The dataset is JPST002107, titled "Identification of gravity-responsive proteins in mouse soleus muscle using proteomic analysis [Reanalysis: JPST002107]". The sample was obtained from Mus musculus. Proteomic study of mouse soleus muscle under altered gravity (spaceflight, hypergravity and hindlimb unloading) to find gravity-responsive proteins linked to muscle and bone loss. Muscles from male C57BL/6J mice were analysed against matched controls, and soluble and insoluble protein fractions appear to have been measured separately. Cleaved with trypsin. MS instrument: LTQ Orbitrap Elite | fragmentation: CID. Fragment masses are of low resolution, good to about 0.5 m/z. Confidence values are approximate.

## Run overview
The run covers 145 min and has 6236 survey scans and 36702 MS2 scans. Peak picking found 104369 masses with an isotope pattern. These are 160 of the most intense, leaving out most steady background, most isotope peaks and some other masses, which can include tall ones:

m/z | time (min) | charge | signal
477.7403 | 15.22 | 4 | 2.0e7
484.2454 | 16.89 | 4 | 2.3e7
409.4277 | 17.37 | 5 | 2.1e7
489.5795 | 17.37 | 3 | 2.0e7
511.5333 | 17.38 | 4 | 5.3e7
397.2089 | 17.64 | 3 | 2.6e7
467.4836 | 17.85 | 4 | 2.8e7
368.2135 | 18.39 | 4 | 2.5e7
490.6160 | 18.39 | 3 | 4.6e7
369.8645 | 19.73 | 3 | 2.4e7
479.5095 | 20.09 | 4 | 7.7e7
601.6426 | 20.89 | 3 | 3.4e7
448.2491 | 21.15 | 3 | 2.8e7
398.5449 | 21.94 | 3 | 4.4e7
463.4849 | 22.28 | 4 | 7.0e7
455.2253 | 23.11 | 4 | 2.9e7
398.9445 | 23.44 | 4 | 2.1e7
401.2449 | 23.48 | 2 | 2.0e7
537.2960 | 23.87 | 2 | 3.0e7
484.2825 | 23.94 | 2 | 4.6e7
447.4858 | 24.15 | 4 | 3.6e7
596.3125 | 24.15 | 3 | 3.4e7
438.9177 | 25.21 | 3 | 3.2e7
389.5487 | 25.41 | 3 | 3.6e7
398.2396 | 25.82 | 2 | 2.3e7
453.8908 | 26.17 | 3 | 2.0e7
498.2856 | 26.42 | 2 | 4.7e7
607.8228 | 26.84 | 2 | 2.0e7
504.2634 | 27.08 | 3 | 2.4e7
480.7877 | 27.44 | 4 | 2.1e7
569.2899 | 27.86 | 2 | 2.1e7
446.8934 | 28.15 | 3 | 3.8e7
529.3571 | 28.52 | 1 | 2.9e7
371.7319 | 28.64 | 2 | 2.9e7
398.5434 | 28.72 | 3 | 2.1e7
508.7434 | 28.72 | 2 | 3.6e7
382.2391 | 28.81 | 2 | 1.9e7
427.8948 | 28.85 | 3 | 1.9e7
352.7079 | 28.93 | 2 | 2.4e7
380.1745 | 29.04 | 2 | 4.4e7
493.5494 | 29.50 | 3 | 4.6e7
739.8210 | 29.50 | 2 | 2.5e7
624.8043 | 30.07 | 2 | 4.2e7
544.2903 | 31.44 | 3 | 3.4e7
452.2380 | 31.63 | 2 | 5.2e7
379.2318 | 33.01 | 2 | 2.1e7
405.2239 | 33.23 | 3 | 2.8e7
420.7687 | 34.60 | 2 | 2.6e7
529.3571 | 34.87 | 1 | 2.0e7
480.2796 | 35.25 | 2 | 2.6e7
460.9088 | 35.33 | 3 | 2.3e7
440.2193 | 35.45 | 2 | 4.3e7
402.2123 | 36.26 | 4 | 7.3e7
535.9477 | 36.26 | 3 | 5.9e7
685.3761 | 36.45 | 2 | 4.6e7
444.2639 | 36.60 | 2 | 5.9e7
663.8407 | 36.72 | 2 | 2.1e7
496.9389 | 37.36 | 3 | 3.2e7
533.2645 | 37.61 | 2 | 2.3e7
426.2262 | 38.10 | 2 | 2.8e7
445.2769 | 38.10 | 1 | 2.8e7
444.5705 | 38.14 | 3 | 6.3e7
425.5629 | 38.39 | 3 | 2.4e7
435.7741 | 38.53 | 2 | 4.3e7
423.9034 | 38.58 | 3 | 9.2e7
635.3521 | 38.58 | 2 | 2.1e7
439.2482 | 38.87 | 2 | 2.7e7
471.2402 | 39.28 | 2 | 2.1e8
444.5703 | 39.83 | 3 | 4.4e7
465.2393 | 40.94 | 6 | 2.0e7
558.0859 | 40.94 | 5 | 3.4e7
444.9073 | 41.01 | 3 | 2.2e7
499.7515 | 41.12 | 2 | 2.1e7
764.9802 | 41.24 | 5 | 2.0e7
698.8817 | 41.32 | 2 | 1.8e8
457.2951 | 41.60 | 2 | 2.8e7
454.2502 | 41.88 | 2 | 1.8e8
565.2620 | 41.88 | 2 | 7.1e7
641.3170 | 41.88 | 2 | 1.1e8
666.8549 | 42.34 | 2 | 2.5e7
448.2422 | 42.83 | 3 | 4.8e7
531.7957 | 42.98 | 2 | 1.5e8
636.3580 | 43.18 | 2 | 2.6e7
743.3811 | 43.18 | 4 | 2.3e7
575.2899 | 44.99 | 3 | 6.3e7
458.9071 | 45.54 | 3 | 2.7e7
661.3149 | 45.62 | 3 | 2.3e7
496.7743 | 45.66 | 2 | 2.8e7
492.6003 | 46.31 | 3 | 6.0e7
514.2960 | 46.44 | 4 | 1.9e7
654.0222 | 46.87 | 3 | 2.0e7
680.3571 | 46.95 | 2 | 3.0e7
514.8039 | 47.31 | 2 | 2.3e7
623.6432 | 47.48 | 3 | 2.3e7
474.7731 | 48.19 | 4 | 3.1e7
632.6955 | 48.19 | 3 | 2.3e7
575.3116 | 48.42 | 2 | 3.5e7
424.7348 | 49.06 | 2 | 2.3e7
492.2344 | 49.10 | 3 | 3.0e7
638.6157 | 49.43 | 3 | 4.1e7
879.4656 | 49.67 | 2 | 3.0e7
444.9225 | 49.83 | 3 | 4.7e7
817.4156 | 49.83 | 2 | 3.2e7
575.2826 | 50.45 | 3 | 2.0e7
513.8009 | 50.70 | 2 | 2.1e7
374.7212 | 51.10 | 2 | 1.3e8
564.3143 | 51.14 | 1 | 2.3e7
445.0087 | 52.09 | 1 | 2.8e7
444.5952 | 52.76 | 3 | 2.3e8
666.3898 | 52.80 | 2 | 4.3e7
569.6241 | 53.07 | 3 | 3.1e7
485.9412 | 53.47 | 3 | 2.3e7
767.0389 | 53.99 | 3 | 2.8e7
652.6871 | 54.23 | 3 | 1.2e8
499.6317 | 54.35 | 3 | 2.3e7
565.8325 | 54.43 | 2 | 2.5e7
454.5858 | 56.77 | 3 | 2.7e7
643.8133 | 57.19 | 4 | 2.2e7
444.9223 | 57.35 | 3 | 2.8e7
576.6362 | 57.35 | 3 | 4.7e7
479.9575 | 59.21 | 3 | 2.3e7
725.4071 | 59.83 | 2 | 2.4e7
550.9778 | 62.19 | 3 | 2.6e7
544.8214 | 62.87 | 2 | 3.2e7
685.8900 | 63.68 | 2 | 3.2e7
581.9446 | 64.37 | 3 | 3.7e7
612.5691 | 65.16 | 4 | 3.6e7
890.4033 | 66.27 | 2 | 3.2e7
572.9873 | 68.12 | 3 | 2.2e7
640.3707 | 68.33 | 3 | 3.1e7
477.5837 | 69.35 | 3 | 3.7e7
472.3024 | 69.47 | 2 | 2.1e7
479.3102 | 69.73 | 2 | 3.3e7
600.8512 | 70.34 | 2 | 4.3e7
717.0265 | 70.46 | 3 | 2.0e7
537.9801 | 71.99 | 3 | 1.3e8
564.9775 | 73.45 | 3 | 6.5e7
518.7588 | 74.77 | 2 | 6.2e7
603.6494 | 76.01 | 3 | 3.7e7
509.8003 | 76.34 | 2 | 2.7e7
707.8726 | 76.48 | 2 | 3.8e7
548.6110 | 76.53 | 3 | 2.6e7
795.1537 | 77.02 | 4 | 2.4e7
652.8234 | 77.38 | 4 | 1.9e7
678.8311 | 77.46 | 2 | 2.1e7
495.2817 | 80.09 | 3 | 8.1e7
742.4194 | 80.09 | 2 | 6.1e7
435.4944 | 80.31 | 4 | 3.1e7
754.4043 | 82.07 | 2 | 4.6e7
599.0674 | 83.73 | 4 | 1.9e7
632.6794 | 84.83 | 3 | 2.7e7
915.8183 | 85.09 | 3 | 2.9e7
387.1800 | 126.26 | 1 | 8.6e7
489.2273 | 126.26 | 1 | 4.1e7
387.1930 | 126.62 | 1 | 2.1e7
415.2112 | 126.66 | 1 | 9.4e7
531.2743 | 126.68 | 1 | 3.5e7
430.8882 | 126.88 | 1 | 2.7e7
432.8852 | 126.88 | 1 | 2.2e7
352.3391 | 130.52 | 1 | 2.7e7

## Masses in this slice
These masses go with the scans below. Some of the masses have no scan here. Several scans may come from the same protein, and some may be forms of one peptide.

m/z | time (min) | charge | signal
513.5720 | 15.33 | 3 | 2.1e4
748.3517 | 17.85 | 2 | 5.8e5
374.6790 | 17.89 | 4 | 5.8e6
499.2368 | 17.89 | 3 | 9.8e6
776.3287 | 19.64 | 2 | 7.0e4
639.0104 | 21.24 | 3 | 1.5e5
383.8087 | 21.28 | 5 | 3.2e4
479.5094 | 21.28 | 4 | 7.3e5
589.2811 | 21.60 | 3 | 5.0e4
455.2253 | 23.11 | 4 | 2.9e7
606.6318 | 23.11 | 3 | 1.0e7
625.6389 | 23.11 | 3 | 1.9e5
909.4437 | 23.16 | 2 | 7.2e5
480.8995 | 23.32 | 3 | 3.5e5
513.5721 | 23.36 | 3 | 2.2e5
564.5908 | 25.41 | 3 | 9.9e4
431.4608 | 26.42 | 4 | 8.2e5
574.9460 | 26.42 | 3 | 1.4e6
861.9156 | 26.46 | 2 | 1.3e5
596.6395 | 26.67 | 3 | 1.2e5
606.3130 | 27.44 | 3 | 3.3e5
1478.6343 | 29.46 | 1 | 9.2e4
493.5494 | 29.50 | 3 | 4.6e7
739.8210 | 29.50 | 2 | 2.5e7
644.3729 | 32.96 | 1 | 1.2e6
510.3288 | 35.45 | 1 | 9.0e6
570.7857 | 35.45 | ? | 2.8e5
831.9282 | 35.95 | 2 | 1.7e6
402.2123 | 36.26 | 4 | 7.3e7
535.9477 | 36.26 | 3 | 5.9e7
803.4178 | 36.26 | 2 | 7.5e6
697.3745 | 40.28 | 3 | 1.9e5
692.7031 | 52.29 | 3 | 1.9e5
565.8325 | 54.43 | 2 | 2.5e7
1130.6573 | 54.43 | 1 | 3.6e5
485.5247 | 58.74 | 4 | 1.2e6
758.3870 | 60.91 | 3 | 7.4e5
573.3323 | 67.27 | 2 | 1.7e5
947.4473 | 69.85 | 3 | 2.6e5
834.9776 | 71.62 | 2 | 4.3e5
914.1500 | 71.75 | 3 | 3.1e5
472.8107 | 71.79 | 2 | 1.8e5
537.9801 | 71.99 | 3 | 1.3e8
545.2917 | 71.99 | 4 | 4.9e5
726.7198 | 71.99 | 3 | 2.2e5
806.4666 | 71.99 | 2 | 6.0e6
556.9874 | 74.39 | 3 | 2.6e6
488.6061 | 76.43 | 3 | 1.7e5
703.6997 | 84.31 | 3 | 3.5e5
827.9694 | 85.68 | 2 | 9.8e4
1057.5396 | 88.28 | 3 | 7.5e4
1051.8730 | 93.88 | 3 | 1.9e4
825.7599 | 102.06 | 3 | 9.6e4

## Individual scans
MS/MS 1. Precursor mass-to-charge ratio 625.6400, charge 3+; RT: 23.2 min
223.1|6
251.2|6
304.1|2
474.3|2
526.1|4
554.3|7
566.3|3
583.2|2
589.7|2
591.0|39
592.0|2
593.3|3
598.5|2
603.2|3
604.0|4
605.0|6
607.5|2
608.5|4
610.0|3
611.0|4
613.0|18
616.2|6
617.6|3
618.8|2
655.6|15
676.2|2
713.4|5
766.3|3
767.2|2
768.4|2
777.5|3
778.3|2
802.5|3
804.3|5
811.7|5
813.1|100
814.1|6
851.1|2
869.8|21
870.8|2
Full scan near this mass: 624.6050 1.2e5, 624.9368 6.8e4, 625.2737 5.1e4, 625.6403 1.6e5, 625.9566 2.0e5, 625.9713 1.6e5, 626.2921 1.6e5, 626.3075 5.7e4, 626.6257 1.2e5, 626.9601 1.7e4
Proposed peptide: HIAEDSDRK(cam)YEEVAR (likely)
From: Tropomyosin beta chain (Tpm2, P58774), if the peptide is right
Identified fragments: 223.1 (a2) | 251.2 (b2) | 474.3 (y4) | 554.3 (y8++) | 566.3 (b5) | 603.2 (y5) | 655.6 (y10++) | 766.3 (y6) | 767.2 (y6 iso1) | 777.5 (y12++) | 813.1 (y13++) | 869.8 (y14++)

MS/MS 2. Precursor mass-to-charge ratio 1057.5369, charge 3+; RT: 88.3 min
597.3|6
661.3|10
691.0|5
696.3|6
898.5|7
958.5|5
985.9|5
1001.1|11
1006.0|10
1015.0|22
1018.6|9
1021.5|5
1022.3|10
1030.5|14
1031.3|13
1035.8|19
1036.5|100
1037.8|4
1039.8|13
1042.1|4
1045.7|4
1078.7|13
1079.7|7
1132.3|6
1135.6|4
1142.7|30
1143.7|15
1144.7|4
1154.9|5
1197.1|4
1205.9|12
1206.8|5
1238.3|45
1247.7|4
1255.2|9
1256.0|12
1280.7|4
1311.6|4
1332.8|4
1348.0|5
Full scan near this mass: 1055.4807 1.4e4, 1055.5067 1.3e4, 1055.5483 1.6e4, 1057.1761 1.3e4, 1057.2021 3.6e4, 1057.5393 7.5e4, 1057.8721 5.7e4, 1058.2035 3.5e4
Proposed peptide: TNFDAFPDKVAIQLN(deam)DTHPSLAIPELM(ox)R (possible); alternatively TNFDAFPDKVAIQ(deam)LNDTHPSLAIPELM(ox)R (unlikely)
These differ only in where the modification sits.
From: Glycogen phosphorylase, muscle form (Pygm, Q9WUB3), if the peptide is right
Identified fragments, assuming the first: 661.3 (y5) | 691.0 (y12++) | 696.3 (b6) | 958.5 (y8) | 1006.0 (b18-H2O++) | 1015.0 (b18++) | 1018.6 (y18++ or b9-H2O) | 1036.5 (b9) | 1045.7 (y9) | 1132.3 (y20++) | 1135.6 (b10) | 1142.7 (y10) | 1143.7 (y10 iso1) | 1238.3 (y22++) | 1256.0 (b23++) | 1311.6 (y23++)

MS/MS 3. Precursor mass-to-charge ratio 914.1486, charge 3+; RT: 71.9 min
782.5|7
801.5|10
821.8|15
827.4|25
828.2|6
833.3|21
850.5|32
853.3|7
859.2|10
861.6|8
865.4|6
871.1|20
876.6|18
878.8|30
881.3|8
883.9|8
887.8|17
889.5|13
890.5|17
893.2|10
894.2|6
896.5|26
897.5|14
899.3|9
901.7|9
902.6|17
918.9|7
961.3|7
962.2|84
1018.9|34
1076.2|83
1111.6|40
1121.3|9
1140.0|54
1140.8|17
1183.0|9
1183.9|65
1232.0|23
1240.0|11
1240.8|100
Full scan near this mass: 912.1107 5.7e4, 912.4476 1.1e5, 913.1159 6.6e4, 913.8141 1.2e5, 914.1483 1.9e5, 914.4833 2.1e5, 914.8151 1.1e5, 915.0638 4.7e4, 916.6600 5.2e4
Proposed peptide: IFNSGADLSGITEEN(deam)APLKLSQAVHK (possible); alternatively IFNSGADLSGITEENAPLKLSQ(deam)AVHK (unlikely); alternatively IFNSGADLSGITEENAPLKLSQAVHK with an M+1 precursor (unlikely)
From: Alpha-1-antitrypsin 1-5 (Serpina1e, Q00898), if the peptide is right
Identified fragments, assuming the first: 782.5 (y7) | 850.5 (b17-H2O++) | 876.6 (y25+++) | 890.5 (y16++) | 918.9 (y17++) | 962.2 (y18++) | 1018.9 (y19++) | 1076.2 (y20++) | 1111.6 (y21++) | 1140.0 (y22++) | 1183.9 (y23++) | 1240.8 (y24++)

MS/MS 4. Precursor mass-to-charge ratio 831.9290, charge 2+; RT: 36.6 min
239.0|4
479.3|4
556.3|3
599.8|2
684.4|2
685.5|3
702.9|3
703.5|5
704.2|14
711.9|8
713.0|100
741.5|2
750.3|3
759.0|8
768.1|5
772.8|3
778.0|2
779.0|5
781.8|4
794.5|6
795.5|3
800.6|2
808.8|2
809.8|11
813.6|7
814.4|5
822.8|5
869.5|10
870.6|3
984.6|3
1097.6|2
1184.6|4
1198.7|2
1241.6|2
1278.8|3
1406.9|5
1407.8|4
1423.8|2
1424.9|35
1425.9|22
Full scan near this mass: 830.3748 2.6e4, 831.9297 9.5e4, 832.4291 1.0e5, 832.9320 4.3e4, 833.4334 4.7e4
Proposed peptide: THPETLDKFDK(cam)FK (likely); alternatively THPETLDK(cam)FDKFK (unlikely)
These differ only in where the modification sits.
From: Myoglobin (Mb, P04247), if the peptide is right
Identified fragments, assuming the first: 239.0 (b2) | 479.3 (y3) | 599.8 (y9++) | 685.5 (b11++) | 704.2 (y11-H2O++) | 713.0 (y11++) | 741.5 (y5) | 759.0 (b12++) | 794.5 (b7) | 795.5 (b7 iso1) | 869.5 (y6) | 870.6 (y6 iso1) | 984.6 (y7) | 1097.6 (y8) | 1184.6 (b10) | 1198.7 (y9) | 1406.9 (y11-H2O) | 1424.9 (y11) | 1425.9 (y11 iso1)

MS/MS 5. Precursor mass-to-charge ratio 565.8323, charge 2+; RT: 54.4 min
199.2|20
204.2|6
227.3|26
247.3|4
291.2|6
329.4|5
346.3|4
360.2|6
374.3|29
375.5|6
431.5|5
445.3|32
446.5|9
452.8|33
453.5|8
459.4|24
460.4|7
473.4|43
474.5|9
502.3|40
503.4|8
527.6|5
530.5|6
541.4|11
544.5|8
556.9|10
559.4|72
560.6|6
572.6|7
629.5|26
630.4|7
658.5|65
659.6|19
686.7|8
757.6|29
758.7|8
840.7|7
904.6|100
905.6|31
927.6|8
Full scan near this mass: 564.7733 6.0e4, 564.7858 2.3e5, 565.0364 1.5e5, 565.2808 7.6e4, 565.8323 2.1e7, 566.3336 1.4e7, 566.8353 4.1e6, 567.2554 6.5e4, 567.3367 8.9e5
Proposed peptide: IIFVVGGPGSGK (confident)
From: Adenylate kinase isoenzyme 1 (Ak1, Q9R0Y5)
Identified fragments: 199.2 (a2) | 204.2 (y2) | 227.3 (b2) | 291.2 (y3) | 346.3 (a3) | 374.3 (b3) | 445.3 (y5) | 446.5 (y5 iso1) | 452.8 (y10++) | 473.4 (b4) | 474.5 (b4 iso1) | 502.3 (y6) | 503.4 (y6 iso1) | 541.4 (y7-H2O) | 544.5 (a5) | 556.9 (precursor-H2O++) | 559.4 (y7) | 560.6 (y7 iso1) | 572.6 (b5) | 629.5 (b6) | 630.4 (b6 iso1) | 658.5 (y8) | 659.6 (y8 iso1) | 757.6 (y9) | 758.7 (y9 iso1) | 840.7 (b9) | 904.6 (y10) | 905.6 (y10 iso1) | 927.6 (b10)

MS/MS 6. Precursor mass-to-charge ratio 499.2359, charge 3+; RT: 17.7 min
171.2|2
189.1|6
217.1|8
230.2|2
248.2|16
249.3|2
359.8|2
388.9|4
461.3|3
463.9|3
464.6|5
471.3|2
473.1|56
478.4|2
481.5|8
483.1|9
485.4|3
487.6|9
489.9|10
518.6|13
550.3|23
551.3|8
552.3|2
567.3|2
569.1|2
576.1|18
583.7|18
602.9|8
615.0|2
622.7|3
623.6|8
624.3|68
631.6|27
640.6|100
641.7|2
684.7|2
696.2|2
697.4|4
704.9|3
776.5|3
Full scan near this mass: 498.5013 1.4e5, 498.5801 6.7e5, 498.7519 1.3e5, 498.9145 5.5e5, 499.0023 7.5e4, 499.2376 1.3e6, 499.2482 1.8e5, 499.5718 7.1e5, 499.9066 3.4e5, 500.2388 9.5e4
Proposed peptide: SEEDMKGSEDLKK (confident)
From: Myoglobin (Mb, P04247)
Identified fragments: 189.1 (a2) | 217.1 (b2) | 388.9 (y7++) | 461.3 (b4) | 485.4 (y4-H2O) | 518.6 (y9++) | 576.1 (y10++) | 631.6 (y11-H2O++) | 640.6 (y11++) | 704.9 (y12++) | 776.5 (y7)

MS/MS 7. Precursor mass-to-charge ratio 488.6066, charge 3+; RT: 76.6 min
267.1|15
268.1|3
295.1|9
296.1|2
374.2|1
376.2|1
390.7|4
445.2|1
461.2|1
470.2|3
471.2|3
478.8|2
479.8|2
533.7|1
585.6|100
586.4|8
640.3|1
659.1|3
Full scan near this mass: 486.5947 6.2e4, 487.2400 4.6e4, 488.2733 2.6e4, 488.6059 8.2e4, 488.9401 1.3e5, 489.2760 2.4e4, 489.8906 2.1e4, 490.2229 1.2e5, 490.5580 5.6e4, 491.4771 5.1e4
Proposed peptide: none found

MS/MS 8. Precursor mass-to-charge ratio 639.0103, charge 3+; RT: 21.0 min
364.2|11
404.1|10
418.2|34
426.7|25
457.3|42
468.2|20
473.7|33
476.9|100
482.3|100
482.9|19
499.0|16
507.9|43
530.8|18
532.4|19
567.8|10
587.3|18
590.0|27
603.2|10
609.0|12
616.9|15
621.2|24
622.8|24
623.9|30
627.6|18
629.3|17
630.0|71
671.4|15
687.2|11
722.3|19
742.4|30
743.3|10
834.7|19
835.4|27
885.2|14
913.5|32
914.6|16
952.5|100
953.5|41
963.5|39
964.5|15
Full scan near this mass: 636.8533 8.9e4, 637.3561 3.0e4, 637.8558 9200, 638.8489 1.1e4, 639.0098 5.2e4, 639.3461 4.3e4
Proposed peptide: KGQHAAEIQPLAQSHATK (confident)
From: Myoglobin (Mb, P04247)
Identified fragments: 418.2 (b8++) | 476.9 (y9++) | 482.3 (b9++) | 530.8 (b10++) | 587.3 (b11++) | 622.8 (b12++) | 671.4 (y6) | 722.3 (b7) | 742.4 (y7) | 743.3 (y7 iso1) | 834.7 (b16++) | 835.4 (b8) | 885.2 (b17++ or y17-H2O++) | 952.5 (y9) | 953.5 (y9 iso1) | 963.5 (b9) | 964.5 (b9 iso1)

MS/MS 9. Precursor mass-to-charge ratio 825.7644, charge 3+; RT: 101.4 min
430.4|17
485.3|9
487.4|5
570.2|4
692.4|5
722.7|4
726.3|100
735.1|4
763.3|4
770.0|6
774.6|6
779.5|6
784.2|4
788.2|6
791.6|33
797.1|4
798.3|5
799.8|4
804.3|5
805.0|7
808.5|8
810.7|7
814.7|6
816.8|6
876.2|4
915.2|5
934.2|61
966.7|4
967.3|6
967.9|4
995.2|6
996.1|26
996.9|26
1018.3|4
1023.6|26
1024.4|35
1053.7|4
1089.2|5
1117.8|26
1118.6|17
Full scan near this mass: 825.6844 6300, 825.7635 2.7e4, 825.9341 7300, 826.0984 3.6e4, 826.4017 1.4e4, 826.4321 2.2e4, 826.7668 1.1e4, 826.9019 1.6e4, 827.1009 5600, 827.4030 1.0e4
Proposed peptide: LKGADPEETILNAFK(cam)VFDPEGK (unlikely); alternatively LKGADPE(cam)ETILNAFKVFDPEGK (unlikely); alternatively LKGADPEE(cam)TILNAFKVFDPEGK (unlikely)
These differ only in where the modification sits.
From: Myosin regulatory light chain 2, ventricular/cardiac muscle isoform (Myl2, P51667), if the peptide is right
Identified fragments, assuming the first: 430.4 (y4) | 485.3 (b5) | 692.4 (y6) | 791.6 (y7) | 996.1 (y17++) | 1023.6 (b18++) | 1053.7 (y18++) | 1089.2 (y19++) | 1117.8 (y20++)

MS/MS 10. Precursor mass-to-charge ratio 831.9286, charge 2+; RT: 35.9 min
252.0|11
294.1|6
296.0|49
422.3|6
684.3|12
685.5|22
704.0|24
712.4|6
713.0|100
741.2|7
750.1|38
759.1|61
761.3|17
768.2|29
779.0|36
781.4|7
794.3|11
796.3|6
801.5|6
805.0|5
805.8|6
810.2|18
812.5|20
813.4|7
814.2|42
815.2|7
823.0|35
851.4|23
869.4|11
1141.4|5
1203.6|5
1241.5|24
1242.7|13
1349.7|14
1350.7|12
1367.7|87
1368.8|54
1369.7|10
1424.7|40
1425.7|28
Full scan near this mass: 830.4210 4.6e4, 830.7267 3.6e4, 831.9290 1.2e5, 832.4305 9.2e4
Proposed peptide: TH(cam)PETLDKFDKFK (possible); alternatively (cam)-THPETLDKFDKFK (unlikely)
These differ only in where the modification sits.
From: Myoglobin (Mb, P04247), if the peptide is right
Identified fragments, assuming the first: 294.1 (y2) | 296.0 (b2) | 422.3 (y3) | 684.3 (y5) | 685.5 (b11++) | 759.1 (b12++) | 781.4 (y12++) | 812.5 (y6) | 813.4 (y6 iso1) | 823.0 (precursor-H2O++) | 851.4 (b7) | 1241.5 (b10) | 1242.7 (b10 iso1) | 1349.7 (y11-H2O) | 1350.7 (y11-H2O iso1) | 1367.7 (y11) | 1368.8 (y11 iso1)

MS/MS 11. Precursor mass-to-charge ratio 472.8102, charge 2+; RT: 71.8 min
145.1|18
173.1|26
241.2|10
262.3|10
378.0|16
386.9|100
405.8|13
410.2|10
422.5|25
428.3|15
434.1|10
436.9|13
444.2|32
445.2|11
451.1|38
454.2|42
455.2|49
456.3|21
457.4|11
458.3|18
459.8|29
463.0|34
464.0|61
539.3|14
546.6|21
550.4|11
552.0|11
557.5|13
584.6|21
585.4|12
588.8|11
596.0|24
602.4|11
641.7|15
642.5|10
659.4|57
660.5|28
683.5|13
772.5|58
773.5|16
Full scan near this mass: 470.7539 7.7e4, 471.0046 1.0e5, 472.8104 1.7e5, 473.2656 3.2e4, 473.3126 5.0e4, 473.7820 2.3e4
Proposed peptide: TALGTILKK (confident)
From: Myoglobin (Mb, P04247)
Identified fragments: 145.1 (a2) | 173.1 (b2) | 386.9 (y7++) | 422.5 (y8++) | 444.2 (b5) | 445.2 (b5 iso1) | 464.0 (precursor-H2O++) | 539.3 (b6-H2O) | 585.4 (y5-NH3) | 602.4 (y5) | 659.4 (y6) | 660.5 (y6 iso1) | 772.5 (y7) | 773.5 (y7 iso1)

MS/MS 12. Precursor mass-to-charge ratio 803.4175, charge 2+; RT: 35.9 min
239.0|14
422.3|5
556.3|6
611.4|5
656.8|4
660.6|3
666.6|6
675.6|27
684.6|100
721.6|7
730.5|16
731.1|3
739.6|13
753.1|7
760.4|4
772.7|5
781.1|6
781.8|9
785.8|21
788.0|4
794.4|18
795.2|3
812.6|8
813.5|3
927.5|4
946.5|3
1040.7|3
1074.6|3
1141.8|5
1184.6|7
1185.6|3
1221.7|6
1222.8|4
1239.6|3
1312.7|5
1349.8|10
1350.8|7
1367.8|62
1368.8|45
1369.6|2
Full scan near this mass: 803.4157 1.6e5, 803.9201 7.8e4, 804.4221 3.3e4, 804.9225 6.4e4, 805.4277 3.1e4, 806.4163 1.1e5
Proposed peptide: THPETLDKFDKFK (confident)
From: Myoglobin (Mb, P04247)
Identified fragments: 239.0 (b2) | 422.3 (y3) | 675.6 (y11-H2O++) | 684.6 (y11++ or y5) | 730.5 (b12++) | 753.1 (y12++) | 794.4 (b7) | 795.2 (b7 iso1) | 812.6 (y6) | 813.5 (y6 iso1) | 927.5 (y7) | 1040.7 (y8) | 1141.8 (y9) | 1184.6 (b10) | 1185.6 (b10 iso1) | 1312.7 (b11) | 1349.8 (y11-H2O) | 1367.8 (y11) | 1368.8 (y11 iso1)

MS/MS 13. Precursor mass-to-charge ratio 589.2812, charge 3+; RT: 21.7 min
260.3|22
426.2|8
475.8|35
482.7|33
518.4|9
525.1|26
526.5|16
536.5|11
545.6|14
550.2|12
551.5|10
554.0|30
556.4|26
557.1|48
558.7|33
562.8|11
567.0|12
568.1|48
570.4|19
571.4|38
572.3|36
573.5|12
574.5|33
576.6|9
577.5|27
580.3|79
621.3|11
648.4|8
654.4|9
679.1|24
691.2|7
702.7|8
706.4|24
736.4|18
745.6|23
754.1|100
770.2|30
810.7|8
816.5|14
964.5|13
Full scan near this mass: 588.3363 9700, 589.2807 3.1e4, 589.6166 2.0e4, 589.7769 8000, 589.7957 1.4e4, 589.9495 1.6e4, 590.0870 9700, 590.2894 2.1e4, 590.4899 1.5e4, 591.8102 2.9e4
Proposed peptide: NLKSEEDMK(carb)GSEDLK (unlikely)
From: Myoglobin (Mb, P04247), if the peptide is right
Identified fragments: 260.3 (y2) | 426.2 (b4-NH3) | 475.8 (y8++) | 648.4 (y6) | 754.1 (b13++) | 770.2 (y13++) | 810.7 (b14++) | 816.5 (b7)

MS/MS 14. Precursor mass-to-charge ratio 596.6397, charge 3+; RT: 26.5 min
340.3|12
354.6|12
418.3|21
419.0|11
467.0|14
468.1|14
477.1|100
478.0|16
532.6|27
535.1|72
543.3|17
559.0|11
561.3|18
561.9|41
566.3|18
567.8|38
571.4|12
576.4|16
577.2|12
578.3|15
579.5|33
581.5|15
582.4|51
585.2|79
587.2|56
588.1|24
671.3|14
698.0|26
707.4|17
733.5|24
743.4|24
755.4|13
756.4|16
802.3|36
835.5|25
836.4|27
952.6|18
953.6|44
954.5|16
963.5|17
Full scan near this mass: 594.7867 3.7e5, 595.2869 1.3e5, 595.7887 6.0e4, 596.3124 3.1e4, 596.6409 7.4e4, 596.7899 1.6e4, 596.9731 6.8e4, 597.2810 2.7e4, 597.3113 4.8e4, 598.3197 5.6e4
Against scan 8, this peptide measures about 127.11 Da lighter. Recurring here: scan 8's y9++. Shifted by that mass, divided by the ion's charge: scan 8's b9++ to 418.3 (b8++ here), b10++ to 467.0 (b9++ here), b12++ to 559.0 (b11++ here).
Proposed peptide: GQHAAEIQPLAQ(deam)SHATK (likely); alternatively GQHAAEIQ(deam)PLAQSHATK (unlikely)
These differ only in where the modification sits.
From: Myoglobin (Mb, P04247)
Identified fragments, assuming the first: 418.3 (b8++) | 467.0 (b9++) | 477.1 (y9++) | 535.1 (y15+++) | 543.3 (y5) | 559.0 (b11++) | 566.3 (a6) | 698.0 (y13++) | 707.4 (b7) | 733.5 (y14++) | 743.4 (y7) | 802.3 (y15++) | 835.5 (b8) | 953.6 (y9) | 954.5 (y9 iso1)

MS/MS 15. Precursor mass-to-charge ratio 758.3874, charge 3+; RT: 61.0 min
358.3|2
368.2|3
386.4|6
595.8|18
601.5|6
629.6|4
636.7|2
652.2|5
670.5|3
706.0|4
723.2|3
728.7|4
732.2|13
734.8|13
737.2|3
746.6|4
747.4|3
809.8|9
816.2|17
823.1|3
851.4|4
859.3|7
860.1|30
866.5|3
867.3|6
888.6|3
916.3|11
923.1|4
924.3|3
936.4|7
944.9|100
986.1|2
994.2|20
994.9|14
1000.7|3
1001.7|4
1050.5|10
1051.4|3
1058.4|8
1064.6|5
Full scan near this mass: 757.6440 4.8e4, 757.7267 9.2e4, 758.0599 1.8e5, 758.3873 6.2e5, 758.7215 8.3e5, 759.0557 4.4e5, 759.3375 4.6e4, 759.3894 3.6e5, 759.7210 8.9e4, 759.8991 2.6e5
Proposed peptide: ASGAVGLSYGAHSNLC(cam)VNQIVR (confident)
From: Isovaleryl-CoA dehydrogenase, mitochondrial (Ivd, Q9JHI5)
Identified fragments: 386.4 (b5) | 629.6 (y5) | 670.5 (y11++) | 728.7 (y6) | 734.8 (y13++) | 816.2 (y14++) | 823.1 (b17++) | 888.6 (y7) | 916.3 (y16++) | 944.9 (y17++) | 994.2 (y18++) | 1000.7 (b20++) | 1001.7 (y8) | 1050.5 (b21++) | 1058.4 (y20++)

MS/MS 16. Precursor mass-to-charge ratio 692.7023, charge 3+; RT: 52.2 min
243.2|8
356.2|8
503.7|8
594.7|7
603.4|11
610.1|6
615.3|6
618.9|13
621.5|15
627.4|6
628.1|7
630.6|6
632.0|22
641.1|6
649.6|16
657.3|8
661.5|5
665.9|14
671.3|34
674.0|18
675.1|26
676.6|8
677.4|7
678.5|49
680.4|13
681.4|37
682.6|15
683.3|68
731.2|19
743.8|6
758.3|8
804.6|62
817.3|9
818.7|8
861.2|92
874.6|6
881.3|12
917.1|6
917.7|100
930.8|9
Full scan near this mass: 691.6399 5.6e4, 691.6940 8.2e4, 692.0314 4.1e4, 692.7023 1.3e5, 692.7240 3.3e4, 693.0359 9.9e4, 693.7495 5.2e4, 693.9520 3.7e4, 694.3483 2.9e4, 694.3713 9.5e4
Proposed peptide: AK(carb)IIFVVGGPGSGKGTQC(cam)EK (unlikely); alternatively (carb)-AKIIFVVGGPGSGKGTQC(cam)EK (unlikely)
These differ only in where the modification sits.
From: Adenylate kinase isoenzyme 1 (Ak1, Q9R0Y5), if the peptide is right
Identified fragments, assuming the first: 243.2 (b2) | 356.2 (b3) | 603.4 (y12++) | 632.0 (y13++) | 681.4 (y14++) | 731.2 (y15++) | 804.6 (y16++) | 861.2 (y17++) | 917.7 (y18++)

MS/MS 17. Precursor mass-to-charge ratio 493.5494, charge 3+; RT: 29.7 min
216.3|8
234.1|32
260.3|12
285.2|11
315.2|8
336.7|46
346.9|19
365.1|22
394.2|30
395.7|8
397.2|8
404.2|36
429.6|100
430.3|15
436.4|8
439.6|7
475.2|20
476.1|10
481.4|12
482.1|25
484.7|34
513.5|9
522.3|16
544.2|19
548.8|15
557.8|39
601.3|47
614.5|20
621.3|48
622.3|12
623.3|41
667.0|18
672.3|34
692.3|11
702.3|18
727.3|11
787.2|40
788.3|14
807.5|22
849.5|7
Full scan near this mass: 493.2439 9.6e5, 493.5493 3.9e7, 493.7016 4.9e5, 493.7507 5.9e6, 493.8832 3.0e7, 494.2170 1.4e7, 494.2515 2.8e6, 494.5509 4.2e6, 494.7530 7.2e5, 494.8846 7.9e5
Proposed peptide: HSGDFGADAQGAMSK (confident)
From: Myoglobin (Mb, P04247)
Identified fragments: 234.1 (y2) | 336.7 (b7++) | 346.9 (y7++) | 365.1 (y3) | 394.2 (b8++) | 397.2 (b4) | 404.2 (y8++) | 429.6 (b9++) | 436.4 (y4) | 439.6 (y9++) | 475.2 (y5-H2O) | 484.7 (b10-H2O++) | 522.3 (b11++) | 544.2 (b5) | 548.8 (b12-H2O++) | 557.8 (b12++) | 601.3 (b6) | 621.3 (y6) | 622.3 (y6 iso1) | 623.3 (b13++) | 667.0 (b14++) | 672.3 (b7) | 692.3 (y7) | 787.2 (b8) | 788.3 (b8 iso1)

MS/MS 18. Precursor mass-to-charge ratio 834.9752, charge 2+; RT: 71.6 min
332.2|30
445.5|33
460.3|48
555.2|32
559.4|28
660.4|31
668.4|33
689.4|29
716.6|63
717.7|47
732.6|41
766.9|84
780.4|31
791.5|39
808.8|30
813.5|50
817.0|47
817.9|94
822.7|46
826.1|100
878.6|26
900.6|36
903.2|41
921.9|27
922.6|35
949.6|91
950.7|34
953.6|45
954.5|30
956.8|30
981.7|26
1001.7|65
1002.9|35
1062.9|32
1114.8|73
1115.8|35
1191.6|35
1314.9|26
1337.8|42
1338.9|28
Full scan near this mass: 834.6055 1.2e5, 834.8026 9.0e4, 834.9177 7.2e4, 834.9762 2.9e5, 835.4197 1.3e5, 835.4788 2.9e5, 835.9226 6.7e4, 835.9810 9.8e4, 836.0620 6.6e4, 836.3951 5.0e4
Proposed peptide: HGC(cam)TVLTALGTILK(cam)K (likely)
From: Myoglobin (Mb, P04247), if the peptide is right
Identified fragments: 332.2 (y2) | 445.5 (y3) | 555.2 (b5) | 668.4 (b6) | 716.6 (y6) | 826.1 (precursor-H2O++) | 900.6 (y8) | 953.6 (b9) | 954.5 (b9 iso1) | 1001.7 (y9) | 1002.9 (y9 iso1) | 1114.8 (y10) | 1115.8 (y10 iso1) | 1314.9 (y12) | 1337.8 (b13) | 1338.9 (b13 iso1)

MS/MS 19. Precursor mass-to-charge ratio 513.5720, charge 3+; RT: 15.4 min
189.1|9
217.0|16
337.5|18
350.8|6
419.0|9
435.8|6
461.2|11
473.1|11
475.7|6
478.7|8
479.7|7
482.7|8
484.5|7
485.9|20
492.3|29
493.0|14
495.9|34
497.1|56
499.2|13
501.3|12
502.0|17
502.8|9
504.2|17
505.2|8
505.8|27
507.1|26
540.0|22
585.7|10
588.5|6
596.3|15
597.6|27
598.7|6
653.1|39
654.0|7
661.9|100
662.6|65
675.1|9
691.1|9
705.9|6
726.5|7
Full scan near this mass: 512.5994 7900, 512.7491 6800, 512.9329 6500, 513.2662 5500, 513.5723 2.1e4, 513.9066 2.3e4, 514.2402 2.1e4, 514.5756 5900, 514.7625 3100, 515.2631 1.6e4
Proposed peptide: SEEDMK(carb)GSEDLKK (unlikely); alternatively SEEDMKGSEDLK(carb)K (unlikely)
These differ only in where the modification sits.
From: Myoglobin (Mb, P04247), if the peptide is right
Identified fragments, assuming the first: 189.1 (a2) | 217.0 (b2) | 461.2 (b4) | 484.5 (y12+++) | 540.0 (y9++) | 597.6 (y10++) | 661.9 (y11++) | 726.5 (y12++)

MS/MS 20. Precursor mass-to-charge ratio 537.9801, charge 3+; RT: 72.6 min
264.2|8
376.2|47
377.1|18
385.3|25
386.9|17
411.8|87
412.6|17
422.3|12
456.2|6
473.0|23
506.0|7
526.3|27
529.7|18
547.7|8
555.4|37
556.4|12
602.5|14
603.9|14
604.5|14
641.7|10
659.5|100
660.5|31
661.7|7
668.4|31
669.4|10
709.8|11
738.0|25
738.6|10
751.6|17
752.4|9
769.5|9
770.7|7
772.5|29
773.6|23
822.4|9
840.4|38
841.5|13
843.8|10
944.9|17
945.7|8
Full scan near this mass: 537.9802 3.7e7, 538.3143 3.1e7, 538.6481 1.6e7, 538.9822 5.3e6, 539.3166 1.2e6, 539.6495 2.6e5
Compared with scan 11, this peptide measures about 667.31 Da heavier. The peaks in common include that scan's y5, y6, y7, y7++ and y8++. Shifted by that mass: scan 11's b2 to 840.4 (b8 here).
Proposed peptide: HGC(cam)TVLTALGTILKK (confident)
From: Myoglobin (Mb, P04247)
Identified fragments: 376.2 (b7-H2O++) | 385.3 (b7++) | 386.9 (y7++) | 411.8 (b8-H2O++) | 422.3 (y8++) | 456.2 (b4) | 473.0 (y9++) | 506.0 (b10++) | 529.7 (y10++) | 555.4 (b5) | 602.5 (y5) | 603.9 (b12-H2O++) | 659.5 (y6) | 660.5 (y6 iso1) | 668.4 (b6) | 709.8 (y13++) | 738.0 (y14++) | 769.5 (b7) | 772.5 (y7) | 822.4 (b8-H2O) | 840.4 (b8) | 841.5 (b8 iso1)

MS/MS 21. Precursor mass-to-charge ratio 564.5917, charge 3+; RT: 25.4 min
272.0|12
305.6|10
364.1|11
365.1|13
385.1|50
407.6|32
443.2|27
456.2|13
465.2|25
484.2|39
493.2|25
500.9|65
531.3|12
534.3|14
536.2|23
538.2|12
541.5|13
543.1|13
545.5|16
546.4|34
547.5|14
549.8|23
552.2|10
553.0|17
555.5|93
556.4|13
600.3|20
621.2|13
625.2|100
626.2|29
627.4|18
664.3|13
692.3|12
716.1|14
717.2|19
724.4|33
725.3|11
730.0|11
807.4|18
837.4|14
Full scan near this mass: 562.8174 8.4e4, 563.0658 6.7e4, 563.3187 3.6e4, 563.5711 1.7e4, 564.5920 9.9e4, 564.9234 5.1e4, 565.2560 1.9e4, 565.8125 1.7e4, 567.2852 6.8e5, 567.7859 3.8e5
Proposed peptide: (cam)-RHSGDFGADAQGAMSK (unlikely); alternatively RH(cam)SGDFGADAQGAMSK (unlikely); alternatively RHSGD(cam)FGADAQGAMSK (unlikely)
These differ only in where the modification sits.
From: Myoglobin (Mb, P04247), if the peptide is right
Identified fragments, assuming the first: 365.1 (y3) | 407.6 (b7++) | 443.2 (b8++ or b13+++) | 493.2 (y5) | 500.9 (b9++) | 536.2 (b10++) | 600.3 (b11++) | 621.2 (y6) | 664.3 (b13++) | 692.3 (y7) | 730.0 (b14++) | 807.4 (y8)

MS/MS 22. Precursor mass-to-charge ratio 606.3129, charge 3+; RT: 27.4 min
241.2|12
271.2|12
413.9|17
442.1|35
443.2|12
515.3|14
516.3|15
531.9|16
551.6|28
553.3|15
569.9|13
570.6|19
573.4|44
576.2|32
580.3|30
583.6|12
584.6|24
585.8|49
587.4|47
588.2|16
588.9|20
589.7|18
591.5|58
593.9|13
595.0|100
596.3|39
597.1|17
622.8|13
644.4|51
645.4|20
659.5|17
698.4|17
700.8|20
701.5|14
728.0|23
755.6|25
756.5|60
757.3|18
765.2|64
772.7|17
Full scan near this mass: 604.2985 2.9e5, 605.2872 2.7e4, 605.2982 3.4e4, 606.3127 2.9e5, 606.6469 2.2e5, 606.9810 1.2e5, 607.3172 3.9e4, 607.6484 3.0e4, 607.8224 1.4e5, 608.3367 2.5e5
Proposed peptide: C(cam)KQLEEEQQALQK(cam)K (possible); alternatively C(cam)KQLEEE(cam)QQALQKK (unlikely); alternatively C(cam)KQLEEEQQALQKK(cam) (unlikely)
These differ only in where the modification sits.
From: Tropomyosin beta chain (Tpm2, P58774), if the peptide is right
Identified fragments, assuming the first: 271.2 (b2-H2O) | 515.3 (y8++) | 553.3 (y13+++) | 573.4 (y4) | 587.4 (b9++) | 622.8 (b10++) | 644.4 (y5 or y10++) | 659.5 (b5) | 700.8 (y11++) | 755.6 (y6-NH3) | 765.2 (y12++) | 772.7 (y6)

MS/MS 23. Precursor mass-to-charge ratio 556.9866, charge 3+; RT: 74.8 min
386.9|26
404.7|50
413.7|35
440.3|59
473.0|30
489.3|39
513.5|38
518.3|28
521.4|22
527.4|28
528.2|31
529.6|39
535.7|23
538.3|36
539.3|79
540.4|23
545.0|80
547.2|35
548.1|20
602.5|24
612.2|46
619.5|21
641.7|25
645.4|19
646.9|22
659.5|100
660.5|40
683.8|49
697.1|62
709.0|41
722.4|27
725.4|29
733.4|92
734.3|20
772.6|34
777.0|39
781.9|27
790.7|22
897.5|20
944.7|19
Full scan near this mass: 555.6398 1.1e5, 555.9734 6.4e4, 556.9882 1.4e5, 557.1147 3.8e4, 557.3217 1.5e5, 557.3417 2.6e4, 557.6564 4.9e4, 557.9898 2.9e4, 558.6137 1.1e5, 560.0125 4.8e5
Relative to scan 20, the neutral mass is about 57.02 Da heavier. Shared peaks include scan 20's y5, y6, y7, y7++, y9++ and y10++. Moved by the same mass, divided by the ion's charge: scan 20's b5 to 612.2, b6 to 725.4, b7++ to 413.7, b8 to 897.5.
Proposed peptide: (cam)-HGC(cam)TVLTALGTILKK (possible); alternatively H(cam)GC(cam)TVLTALGTILKK (unlikely)
These differ only in where the modification sits.
From: Myoglobin (Mb, P04247), if the peptide is right
Identified fragments, assuming the first: 386.9 (y7++) | 413.7 (b7++) | 473.0 (y9++) | 529.6 (y10++) | 602.5 (y5) | 612.2 (b5) | 641.7 (b12++) | 659.5 (y6) | 660.5 (y6 iso1) | 725.4 (b6) | 772.6 (y7) | 897.5 (b8) | 944.7 (y9)

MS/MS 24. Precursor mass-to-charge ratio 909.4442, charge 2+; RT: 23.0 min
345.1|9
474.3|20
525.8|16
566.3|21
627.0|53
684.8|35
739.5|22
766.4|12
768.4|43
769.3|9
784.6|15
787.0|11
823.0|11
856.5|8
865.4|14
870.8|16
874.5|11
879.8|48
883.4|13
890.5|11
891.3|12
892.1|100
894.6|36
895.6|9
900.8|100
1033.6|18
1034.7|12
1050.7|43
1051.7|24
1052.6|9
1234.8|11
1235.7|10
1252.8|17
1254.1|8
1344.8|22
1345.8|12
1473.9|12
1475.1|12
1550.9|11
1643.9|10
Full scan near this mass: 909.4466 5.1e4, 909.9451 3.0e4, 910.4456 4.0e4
Proposed peptide: HIAEDSDRKYEEVAR (confident)
From: Tropomyosin beta chain (Tpm2, P58774)
Identified fragments: 474.3 (y4) | 525.8 (y8++) | 566.3 (b5) | 627.0 (y10++) | 684.8 (y11++) | 766.4 (y6) | 768.4 (b7) | 769.3 (b7 iso1) | 784.6 (y13++) | 787.0 (b13++) | 894.6 (y7) | 895.6 (y7 iso1) | 900.8 (precursor-H2O++) | 1033.6 (y8-NH3) | 1034.7 (y8-NH3 iso1) | 1050.7 (y8) | 1051.7 (y8 iso1) | 1234.8 (y10-H2O) | 1252.8 (y10) | 1344.8 (b11) | 1345.8 (b11 iso1) | 1473.9 (b12) | 1550.9 (y13-NH3) | 1643.9 (b14)

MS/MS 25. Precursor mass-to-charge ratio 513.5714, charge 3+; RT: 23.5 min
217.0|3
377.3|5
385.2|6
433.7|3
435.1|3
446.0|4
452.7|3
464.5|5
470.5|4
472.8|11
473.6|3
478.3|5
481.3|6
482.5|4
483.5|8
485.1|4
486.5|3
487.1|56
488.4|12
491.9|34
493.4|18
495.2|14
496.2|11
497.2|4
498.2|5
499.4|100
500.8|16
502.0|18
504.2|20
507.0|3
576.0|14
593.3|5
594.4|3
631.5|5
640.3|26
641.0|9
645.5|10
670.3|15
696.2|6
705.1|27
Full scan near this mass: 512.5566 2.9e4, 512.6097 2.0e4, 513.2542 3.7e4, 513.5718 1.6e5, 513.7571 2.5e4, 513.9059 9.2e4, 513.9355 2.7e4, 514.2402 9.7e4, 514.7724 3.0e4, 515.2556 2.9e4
Proposed peptide: (carb)-SEEDMKGSEDLKK (possible)
From: Myoglobin (Mb, P04247), if the peptide is right
Identified fragments: 452.7 (y8++) | 504.2 (b4) | 576.0 (y10++) | 640.3 (y11++) | 705.1 (y12++)

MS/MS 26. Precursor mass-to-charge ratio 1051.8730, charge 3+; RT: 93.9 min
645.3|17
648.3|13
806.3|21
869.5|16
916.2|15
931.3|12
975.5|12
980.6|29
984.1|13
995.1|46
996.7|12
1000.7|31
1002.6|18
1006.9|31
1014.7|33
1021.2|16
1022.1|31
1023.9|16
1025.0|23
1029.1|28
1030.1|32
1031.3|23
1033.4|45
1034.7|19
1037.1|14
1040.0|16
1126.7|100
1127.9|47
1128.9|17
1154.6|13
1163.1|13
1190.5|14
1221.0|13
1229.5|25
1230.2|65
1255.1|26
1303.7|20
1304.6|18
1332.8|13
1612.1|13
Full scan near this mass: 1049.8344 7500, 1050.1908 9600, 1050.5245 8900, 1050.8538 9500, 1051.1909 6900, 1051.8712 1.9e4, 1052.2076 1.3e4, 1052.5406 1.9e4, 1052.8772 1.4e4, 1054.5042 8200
Proposed peptide: TNFDAFPDKVAIQLNDTHPSLAIPELMR (possible)
From: Glycogen phosphorylase, muscle form (Pygm, Q9WUB3), if the peptide is right
Identified fragments: 645.3 (y5) | 869.5 (y23+++ or b24+++) | 931.3 (y25+++) | 1014.7 (b18++) | 1126.7 (y10) | 1127.9 (y10 iso1) | 1154.6 (b21-NH3++ or b21-H2O++) | 1163.1 (b21++) | 1229.5 (y22++) | 1255.1 (b23++)

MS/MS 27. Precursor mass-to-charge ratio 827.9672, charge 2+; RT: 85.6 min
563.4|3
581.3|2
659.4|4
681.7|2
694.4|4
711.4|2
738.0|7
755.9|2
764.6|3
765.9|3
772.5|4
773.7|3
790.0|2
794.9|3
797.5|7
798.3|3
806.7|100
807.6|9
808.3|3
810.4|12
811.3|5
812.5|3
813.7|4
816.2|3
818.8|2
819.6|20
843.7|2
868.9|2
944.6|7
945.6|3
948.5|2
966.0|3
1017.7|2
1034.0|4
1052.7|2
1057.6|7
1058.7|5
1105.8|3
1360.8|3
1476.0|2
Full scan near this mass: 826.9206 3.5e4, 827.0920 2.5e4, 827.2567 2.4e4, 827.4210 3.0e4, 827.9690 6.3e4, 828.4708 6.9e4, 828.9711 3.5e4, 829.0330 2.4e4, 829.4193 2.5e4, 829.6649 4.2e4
Proposed peptide: (carb)-HGC(cam)TVLTALGTILKK (possible)
From: Myoglobin (Mb, P04247), if the peptide is right
Identified fragments: 659.4 (y6) | 711.4 (b6) | 738.0 (y14++) | 772.5 (y7) | 843.7 (y8) | 944.6 (y9) | 945.6 (y9 iso1) | 1057.6 (y10) | 1058.7 (y10 iso1)

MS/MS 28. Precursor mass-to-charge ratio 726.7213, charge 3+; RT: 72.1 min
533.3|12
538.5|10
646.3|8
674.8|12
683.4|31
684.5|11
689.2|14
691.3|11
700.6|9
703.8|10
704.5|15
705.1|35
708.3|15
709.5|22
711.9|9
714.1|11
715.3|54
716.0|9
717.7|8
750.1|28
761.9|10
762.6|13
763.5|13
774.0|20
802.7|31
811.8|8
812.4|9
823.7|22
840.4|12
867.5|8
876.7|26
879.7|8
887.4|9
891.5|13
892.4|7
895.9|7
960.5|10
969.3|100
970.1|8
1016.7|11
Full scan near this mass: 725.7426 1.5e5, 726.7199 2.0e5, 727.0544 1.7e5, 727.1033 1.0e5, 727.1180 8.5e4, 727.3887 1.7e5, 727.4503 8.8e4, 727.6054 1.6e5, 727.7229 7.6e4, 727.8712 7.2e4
Proposed peptide: LQGKEVGVYEALKDDSWLK (confident)
From: Malate dehydrogenase, cytoplasmic (Mdh1, P14152)
Identified fragments: 533.3 (y4) | 538.5 (y9++) | 646.3 (y17+++) | 762.6 (y13++) | 763.5 (y6) | 823.7 (b15++) | 876.7 (y15++) | 891.5 (y7) | 892.4 (y7 iso1) | 969.3 (y17++) | 1016.7 (b18++)

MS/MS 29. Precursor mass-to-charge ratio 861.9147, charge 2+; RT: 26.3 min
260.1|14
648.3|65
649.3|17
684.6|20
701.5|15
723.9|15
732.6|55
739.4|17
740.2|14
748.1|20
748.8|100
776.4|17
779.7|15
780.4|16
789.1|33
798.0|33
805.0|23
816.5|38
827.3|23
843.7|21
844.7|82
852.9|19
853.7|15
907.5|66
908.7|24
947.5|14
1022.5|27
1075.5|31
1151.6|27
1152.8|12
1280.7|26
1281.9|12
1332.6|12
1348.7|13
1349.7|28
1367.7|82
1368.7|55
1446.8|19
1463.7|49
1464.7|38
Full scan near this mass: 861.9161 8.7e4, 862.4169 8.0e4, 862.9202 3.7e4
Proposed peptide: NLKSEEDMKGSEDLK (confident)
From: Myoglobin (Mb, P04247)
Identified fragments: 648.3 (y6) | 649.3 (y6 iso1) | 684.6 (y12++) | 701.5 (b6) | 732.6 (b13++) | 748.8 (y13++) | 776.4 (y7) | 789.1 (b14++) | 805.0 (y14++) | 816.5 (b7) | 852.9 (precursor-H2O++) | 907.5 (y8) | 908.7 (y8 iso1) | 947.5 (b8) | 1022.5 (y9) | 1075.5 (b9) | 1151.6 (y10) | 1152.8 (y10 iso1) | 1280.7 (y11) | 1348.7 (b12) | 1349.7 (y12-H2O) | 1367.7 (y12) | 1368.7 (y12 iso1) | 1463.7 (b13) | 1464.7 (b13 iso1)

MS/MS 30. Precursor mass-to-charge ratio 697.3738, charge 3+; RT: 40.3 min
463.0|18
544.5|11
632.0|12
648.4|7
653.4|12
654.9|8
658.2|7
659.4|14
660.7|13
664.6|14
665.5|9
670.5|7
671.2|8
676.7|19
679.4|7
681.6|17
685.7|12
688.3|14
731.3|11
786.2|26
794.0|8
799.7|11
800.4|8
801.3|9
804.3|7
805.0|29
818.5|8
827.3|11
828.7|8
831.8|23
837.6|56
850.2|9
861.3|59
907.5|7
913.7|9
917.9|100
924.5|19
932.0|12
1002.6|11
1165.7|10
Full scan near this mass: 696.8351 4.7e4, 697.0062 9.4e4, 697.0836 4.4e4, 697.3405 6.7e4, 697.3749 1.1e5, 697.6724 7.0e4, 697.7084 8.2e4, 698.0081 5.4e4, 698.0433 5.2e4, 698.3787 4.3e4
Proposed peptide: (cam)-AKIIFVVGGPGSGKGTQC(cam)EK (unlikely); alternatively AK(cam)IIFVVGGPGSGKGTQC(cam)EK (unlikely)
These differ only in where the modification sits.
From: Adenylate kinase isoenzyme 1 (Ak1, Q9R0Y5), if the peptide is right
Identified fragments, assuming the first: 632.0 (y13++) | 648.4 (y5-NH3) | 654.9 (y19+++) | 681.6 (y14++) | 731.3 (y15++) | 804.3 (y16++) | 828.7 (b7) | 850.2 (y7) | 861.3 (y17++) | 907.5 (y8) | 917.9 (y18++) | 924.5 (b9-H2O) | 1165.7 (b12-H2O)

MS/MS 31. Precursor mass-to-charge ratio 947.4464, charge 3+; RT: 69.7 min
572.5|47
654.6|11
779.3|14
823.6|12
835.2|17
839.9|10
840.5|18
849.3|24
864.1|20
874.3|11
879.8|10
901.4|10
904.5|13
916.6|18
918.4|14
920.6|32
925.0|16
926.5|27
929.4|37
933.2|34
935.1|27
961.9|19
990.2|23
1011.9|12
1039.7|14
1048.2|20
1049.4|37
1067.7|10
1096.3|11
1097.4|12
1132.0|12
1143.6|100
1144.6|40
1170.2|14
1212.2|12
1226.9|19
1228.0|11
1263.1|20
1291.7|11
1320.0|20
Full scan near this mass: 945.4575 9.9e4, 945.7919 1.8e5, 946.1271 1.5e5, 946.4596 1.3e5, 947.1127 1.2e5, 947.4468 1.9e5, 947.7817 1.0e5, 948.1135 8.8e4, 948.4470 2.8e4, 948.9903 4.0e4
Proposed peptide: none found

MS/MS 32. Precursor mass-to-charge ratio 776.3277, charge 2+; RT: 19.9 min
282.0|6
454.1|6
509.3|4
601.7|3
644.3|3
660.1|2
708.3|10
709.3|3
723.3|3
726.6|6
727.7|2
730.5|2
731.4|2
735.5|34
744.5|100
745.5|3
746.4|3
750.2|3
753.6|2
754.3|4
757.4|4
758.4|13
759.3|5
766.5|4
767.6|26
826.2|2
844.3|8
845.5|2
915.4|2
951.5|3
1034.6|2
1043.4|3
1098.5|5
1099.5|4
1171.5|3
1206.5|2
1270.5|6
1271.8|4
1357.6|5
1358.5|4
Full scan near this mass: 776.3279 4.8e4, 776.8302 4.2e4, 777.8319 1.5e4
Proposed peptide: (cam)-HSGDFGADAQGAM(ox)SK (possible); alternatively H(cam)SGDFGADAQGAM(ox)SK (unlikely)
These differ only in where the modification sits.
From: Myoglobin (Mb, P04247), if the peptide is right
Identified fragments, assuming the first: 282.0 (b2) | 454.1 (b4) | 509.3 (y5) | 708.3 (y7) | 709.3 (y7 iso1) | 767.6 (precursor-H2O++) | 826.2 (b8-H2O) | 844.3 (b8) | 845.5 (b8 iso1) | 915.4 (b9) | 951.5 (y10) | 1043.4 (b10) | 1098.5 (y11) | 1099.5 (y11 iso1) | 1171.5 (b12) | 1270.5 (y13) | 1357.6 (y14) | 1358.5 (y14 iso1)

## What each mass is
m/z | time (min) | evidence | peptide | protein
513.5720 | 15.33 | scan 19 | SEEDMK(carb)GSEDLKK (only a guess) | Mb, if the peptide is right
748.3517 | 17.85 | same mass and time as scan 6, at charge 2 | SEEDMKGSEDLKK | Mb
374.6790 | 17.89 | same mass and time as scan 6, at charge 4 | SEEDMKGSEDLKK | Mb
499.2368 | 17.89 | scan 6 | SEEDMKGSEDLKK | Mb
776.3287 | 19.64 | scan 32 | (cam)-HSGDFGADAQGAM(ox)SK (only a guess) | Mb, if the peptide is right
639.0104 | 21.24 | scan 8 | KGQHAAEIQPLAQSHATK | Mb
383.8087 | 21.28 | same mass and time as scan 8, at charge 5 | KGQHAAEIQPLAQSHATK | Mb
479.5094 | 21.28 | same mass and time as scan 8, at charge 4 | KGQHAAEIQPLAQSHATK | Mb
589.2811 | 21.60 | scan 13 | NLKSEEDMK(carb)GSEDLK (only a guess) | Mb, if the peptide is right
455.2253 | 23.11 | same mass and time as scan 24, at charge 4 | HIAEDSDRKYEEVAR | Tpm2
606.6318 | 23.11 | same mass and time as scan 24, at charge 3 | HIAEDSDRKYEEVAR | Tpm2
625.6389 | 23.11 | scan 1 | HIAEDSDRK(cam)YEEVAR (uncertain) | Tpm2, if the peptide is right
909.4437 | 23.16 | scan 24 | HIAEDSDRKYEEVAR | Tpm2
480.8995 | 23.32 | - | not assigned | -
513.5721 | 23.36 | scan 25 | (carb)-SEEDMKGSEDLKK (only a guess) | Mb, if the peptide is right
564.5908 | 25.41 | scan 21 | (cam)-RHSGDFGADAQGAMSK (only a guess) | Mb, if the peptide is right
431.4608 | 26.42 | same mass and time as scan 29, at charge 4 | NLKSEEDMKGSEDLK | Mb
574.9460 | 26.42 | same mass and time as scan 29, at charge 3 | NLKSEEDMKGSEDLK | Mb
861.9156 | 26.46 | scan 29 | NLKSEEDMKGSEDLK | Mb
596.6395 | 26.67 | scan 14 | GQHAAEIQPLAQ(deam)SHATK (site uncertain) | Mb
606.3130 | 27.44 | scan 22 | C(cam)KQLEEEQQALQK(cam)K (uncertain) | Tpm2, if the peptide is right
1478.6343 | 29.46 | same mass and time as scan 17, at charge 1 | HSGDFGADAQGAMSK | Mb
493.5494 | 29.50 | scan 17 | HSGDFGADAQGAMSK | Mb
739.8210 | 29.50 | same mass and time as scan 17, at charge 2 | HSGDFGADAQGAMSK | Mb
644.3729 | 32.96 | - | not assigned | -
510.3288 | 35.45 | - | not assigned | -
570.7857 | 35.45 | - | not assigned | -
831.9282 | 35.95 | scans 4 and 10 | THPETLDKFDK(cam)FK (uncertain) | Mb, if the peptide is right
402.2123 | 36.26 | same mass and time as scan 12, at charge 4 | THPETLDKFDKFK | Mb
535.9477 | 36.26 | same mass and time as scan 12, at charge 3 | THPETLDKFDKFK | Mb
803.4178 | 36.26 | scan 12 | THPETLDKFDKFK | Mb
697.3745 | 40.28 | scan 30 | (cam)-AKIIFVVGGPGSGKGTQC(cam)EK (only a guess) | Ak1, if the peptide is right
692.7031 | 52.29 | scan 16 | AK(carb)IIFVVGGPGSGKGTQC(cam)EK (only a guess) | Ak1, if the peptide is right
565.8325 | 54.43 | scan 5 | IIFVVGGPGSGK | Ak1
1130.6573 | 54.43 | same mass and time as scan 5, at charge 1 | IIFVVGGPGSGK | Ak1
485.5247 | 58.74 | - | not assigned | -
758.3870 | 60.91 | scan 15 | ASGAVGLSYGAHSNLC(cam)VNQIVR | Ivd
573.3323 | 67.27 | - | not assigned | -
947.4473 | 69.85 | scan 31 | not assigned | -
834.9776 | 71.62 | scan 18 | HGC(cam)TVLTALGTILK(cam)K (uncertain) | Mb, if the peptide is right
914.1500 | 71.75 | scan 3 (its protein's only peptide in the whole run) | IFNSGADLSGITEEN(deam)APLKLSQAVHK (uncertain) | Serpina1e, if the peptide is right (rests on one peptide)
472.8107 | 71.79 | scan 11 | TALGTILKK | Mb
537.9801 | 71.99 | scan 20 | HGC(cam)TVLTALGTILKK | Mb
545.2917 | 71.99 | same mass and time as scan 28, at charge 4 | LQGKEVGVYEALKDDSWLK | Mdh1
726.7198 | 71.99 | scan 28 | LQGKEVGVYEALKDDSWLK | Mdh1
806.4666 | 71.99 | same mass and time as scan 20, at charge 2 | HGC(cam)TVLTALGTILKK | Mb
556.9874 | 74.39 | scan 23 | (cam)-HGC(cam)TVLTALGTILKK (uncertain) | Mb, if the peptide is right
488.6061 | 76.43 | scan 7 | not assigned | -
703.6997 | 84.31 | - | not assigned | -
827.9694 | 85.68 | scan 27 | (carb)-HGC(cam)TVLTALGTILKK (only a guess) | Mb, if the peptide is right
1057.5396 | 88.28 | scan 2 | TNFDAFPDKVAIQLN(deam)DTHPSLAIPELM(ox)R (uncertain) | Pygm, if the peptide is right
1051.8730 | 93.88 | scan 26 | TNFDAFPDKVAIQLNDTHPSLAIPELMR (uncertain) | Pygm, if the peptide is right
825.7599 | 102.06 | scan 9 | LKGADPEETILNAFK(cam)VFDPEGK (only a guess) | Myl2, if the peptide is right

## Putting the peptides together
- Scans 6, 8, 11, 12, 14, 17, 20 and 29: 8 peptides of Myoglobin (Mb, P04247). These scans cover residues 36-97 and 120-134 of its 154 residues. Scans 4, 10, 13, 18, 19, 21, 23, 25, 27 and 32 may belong here too.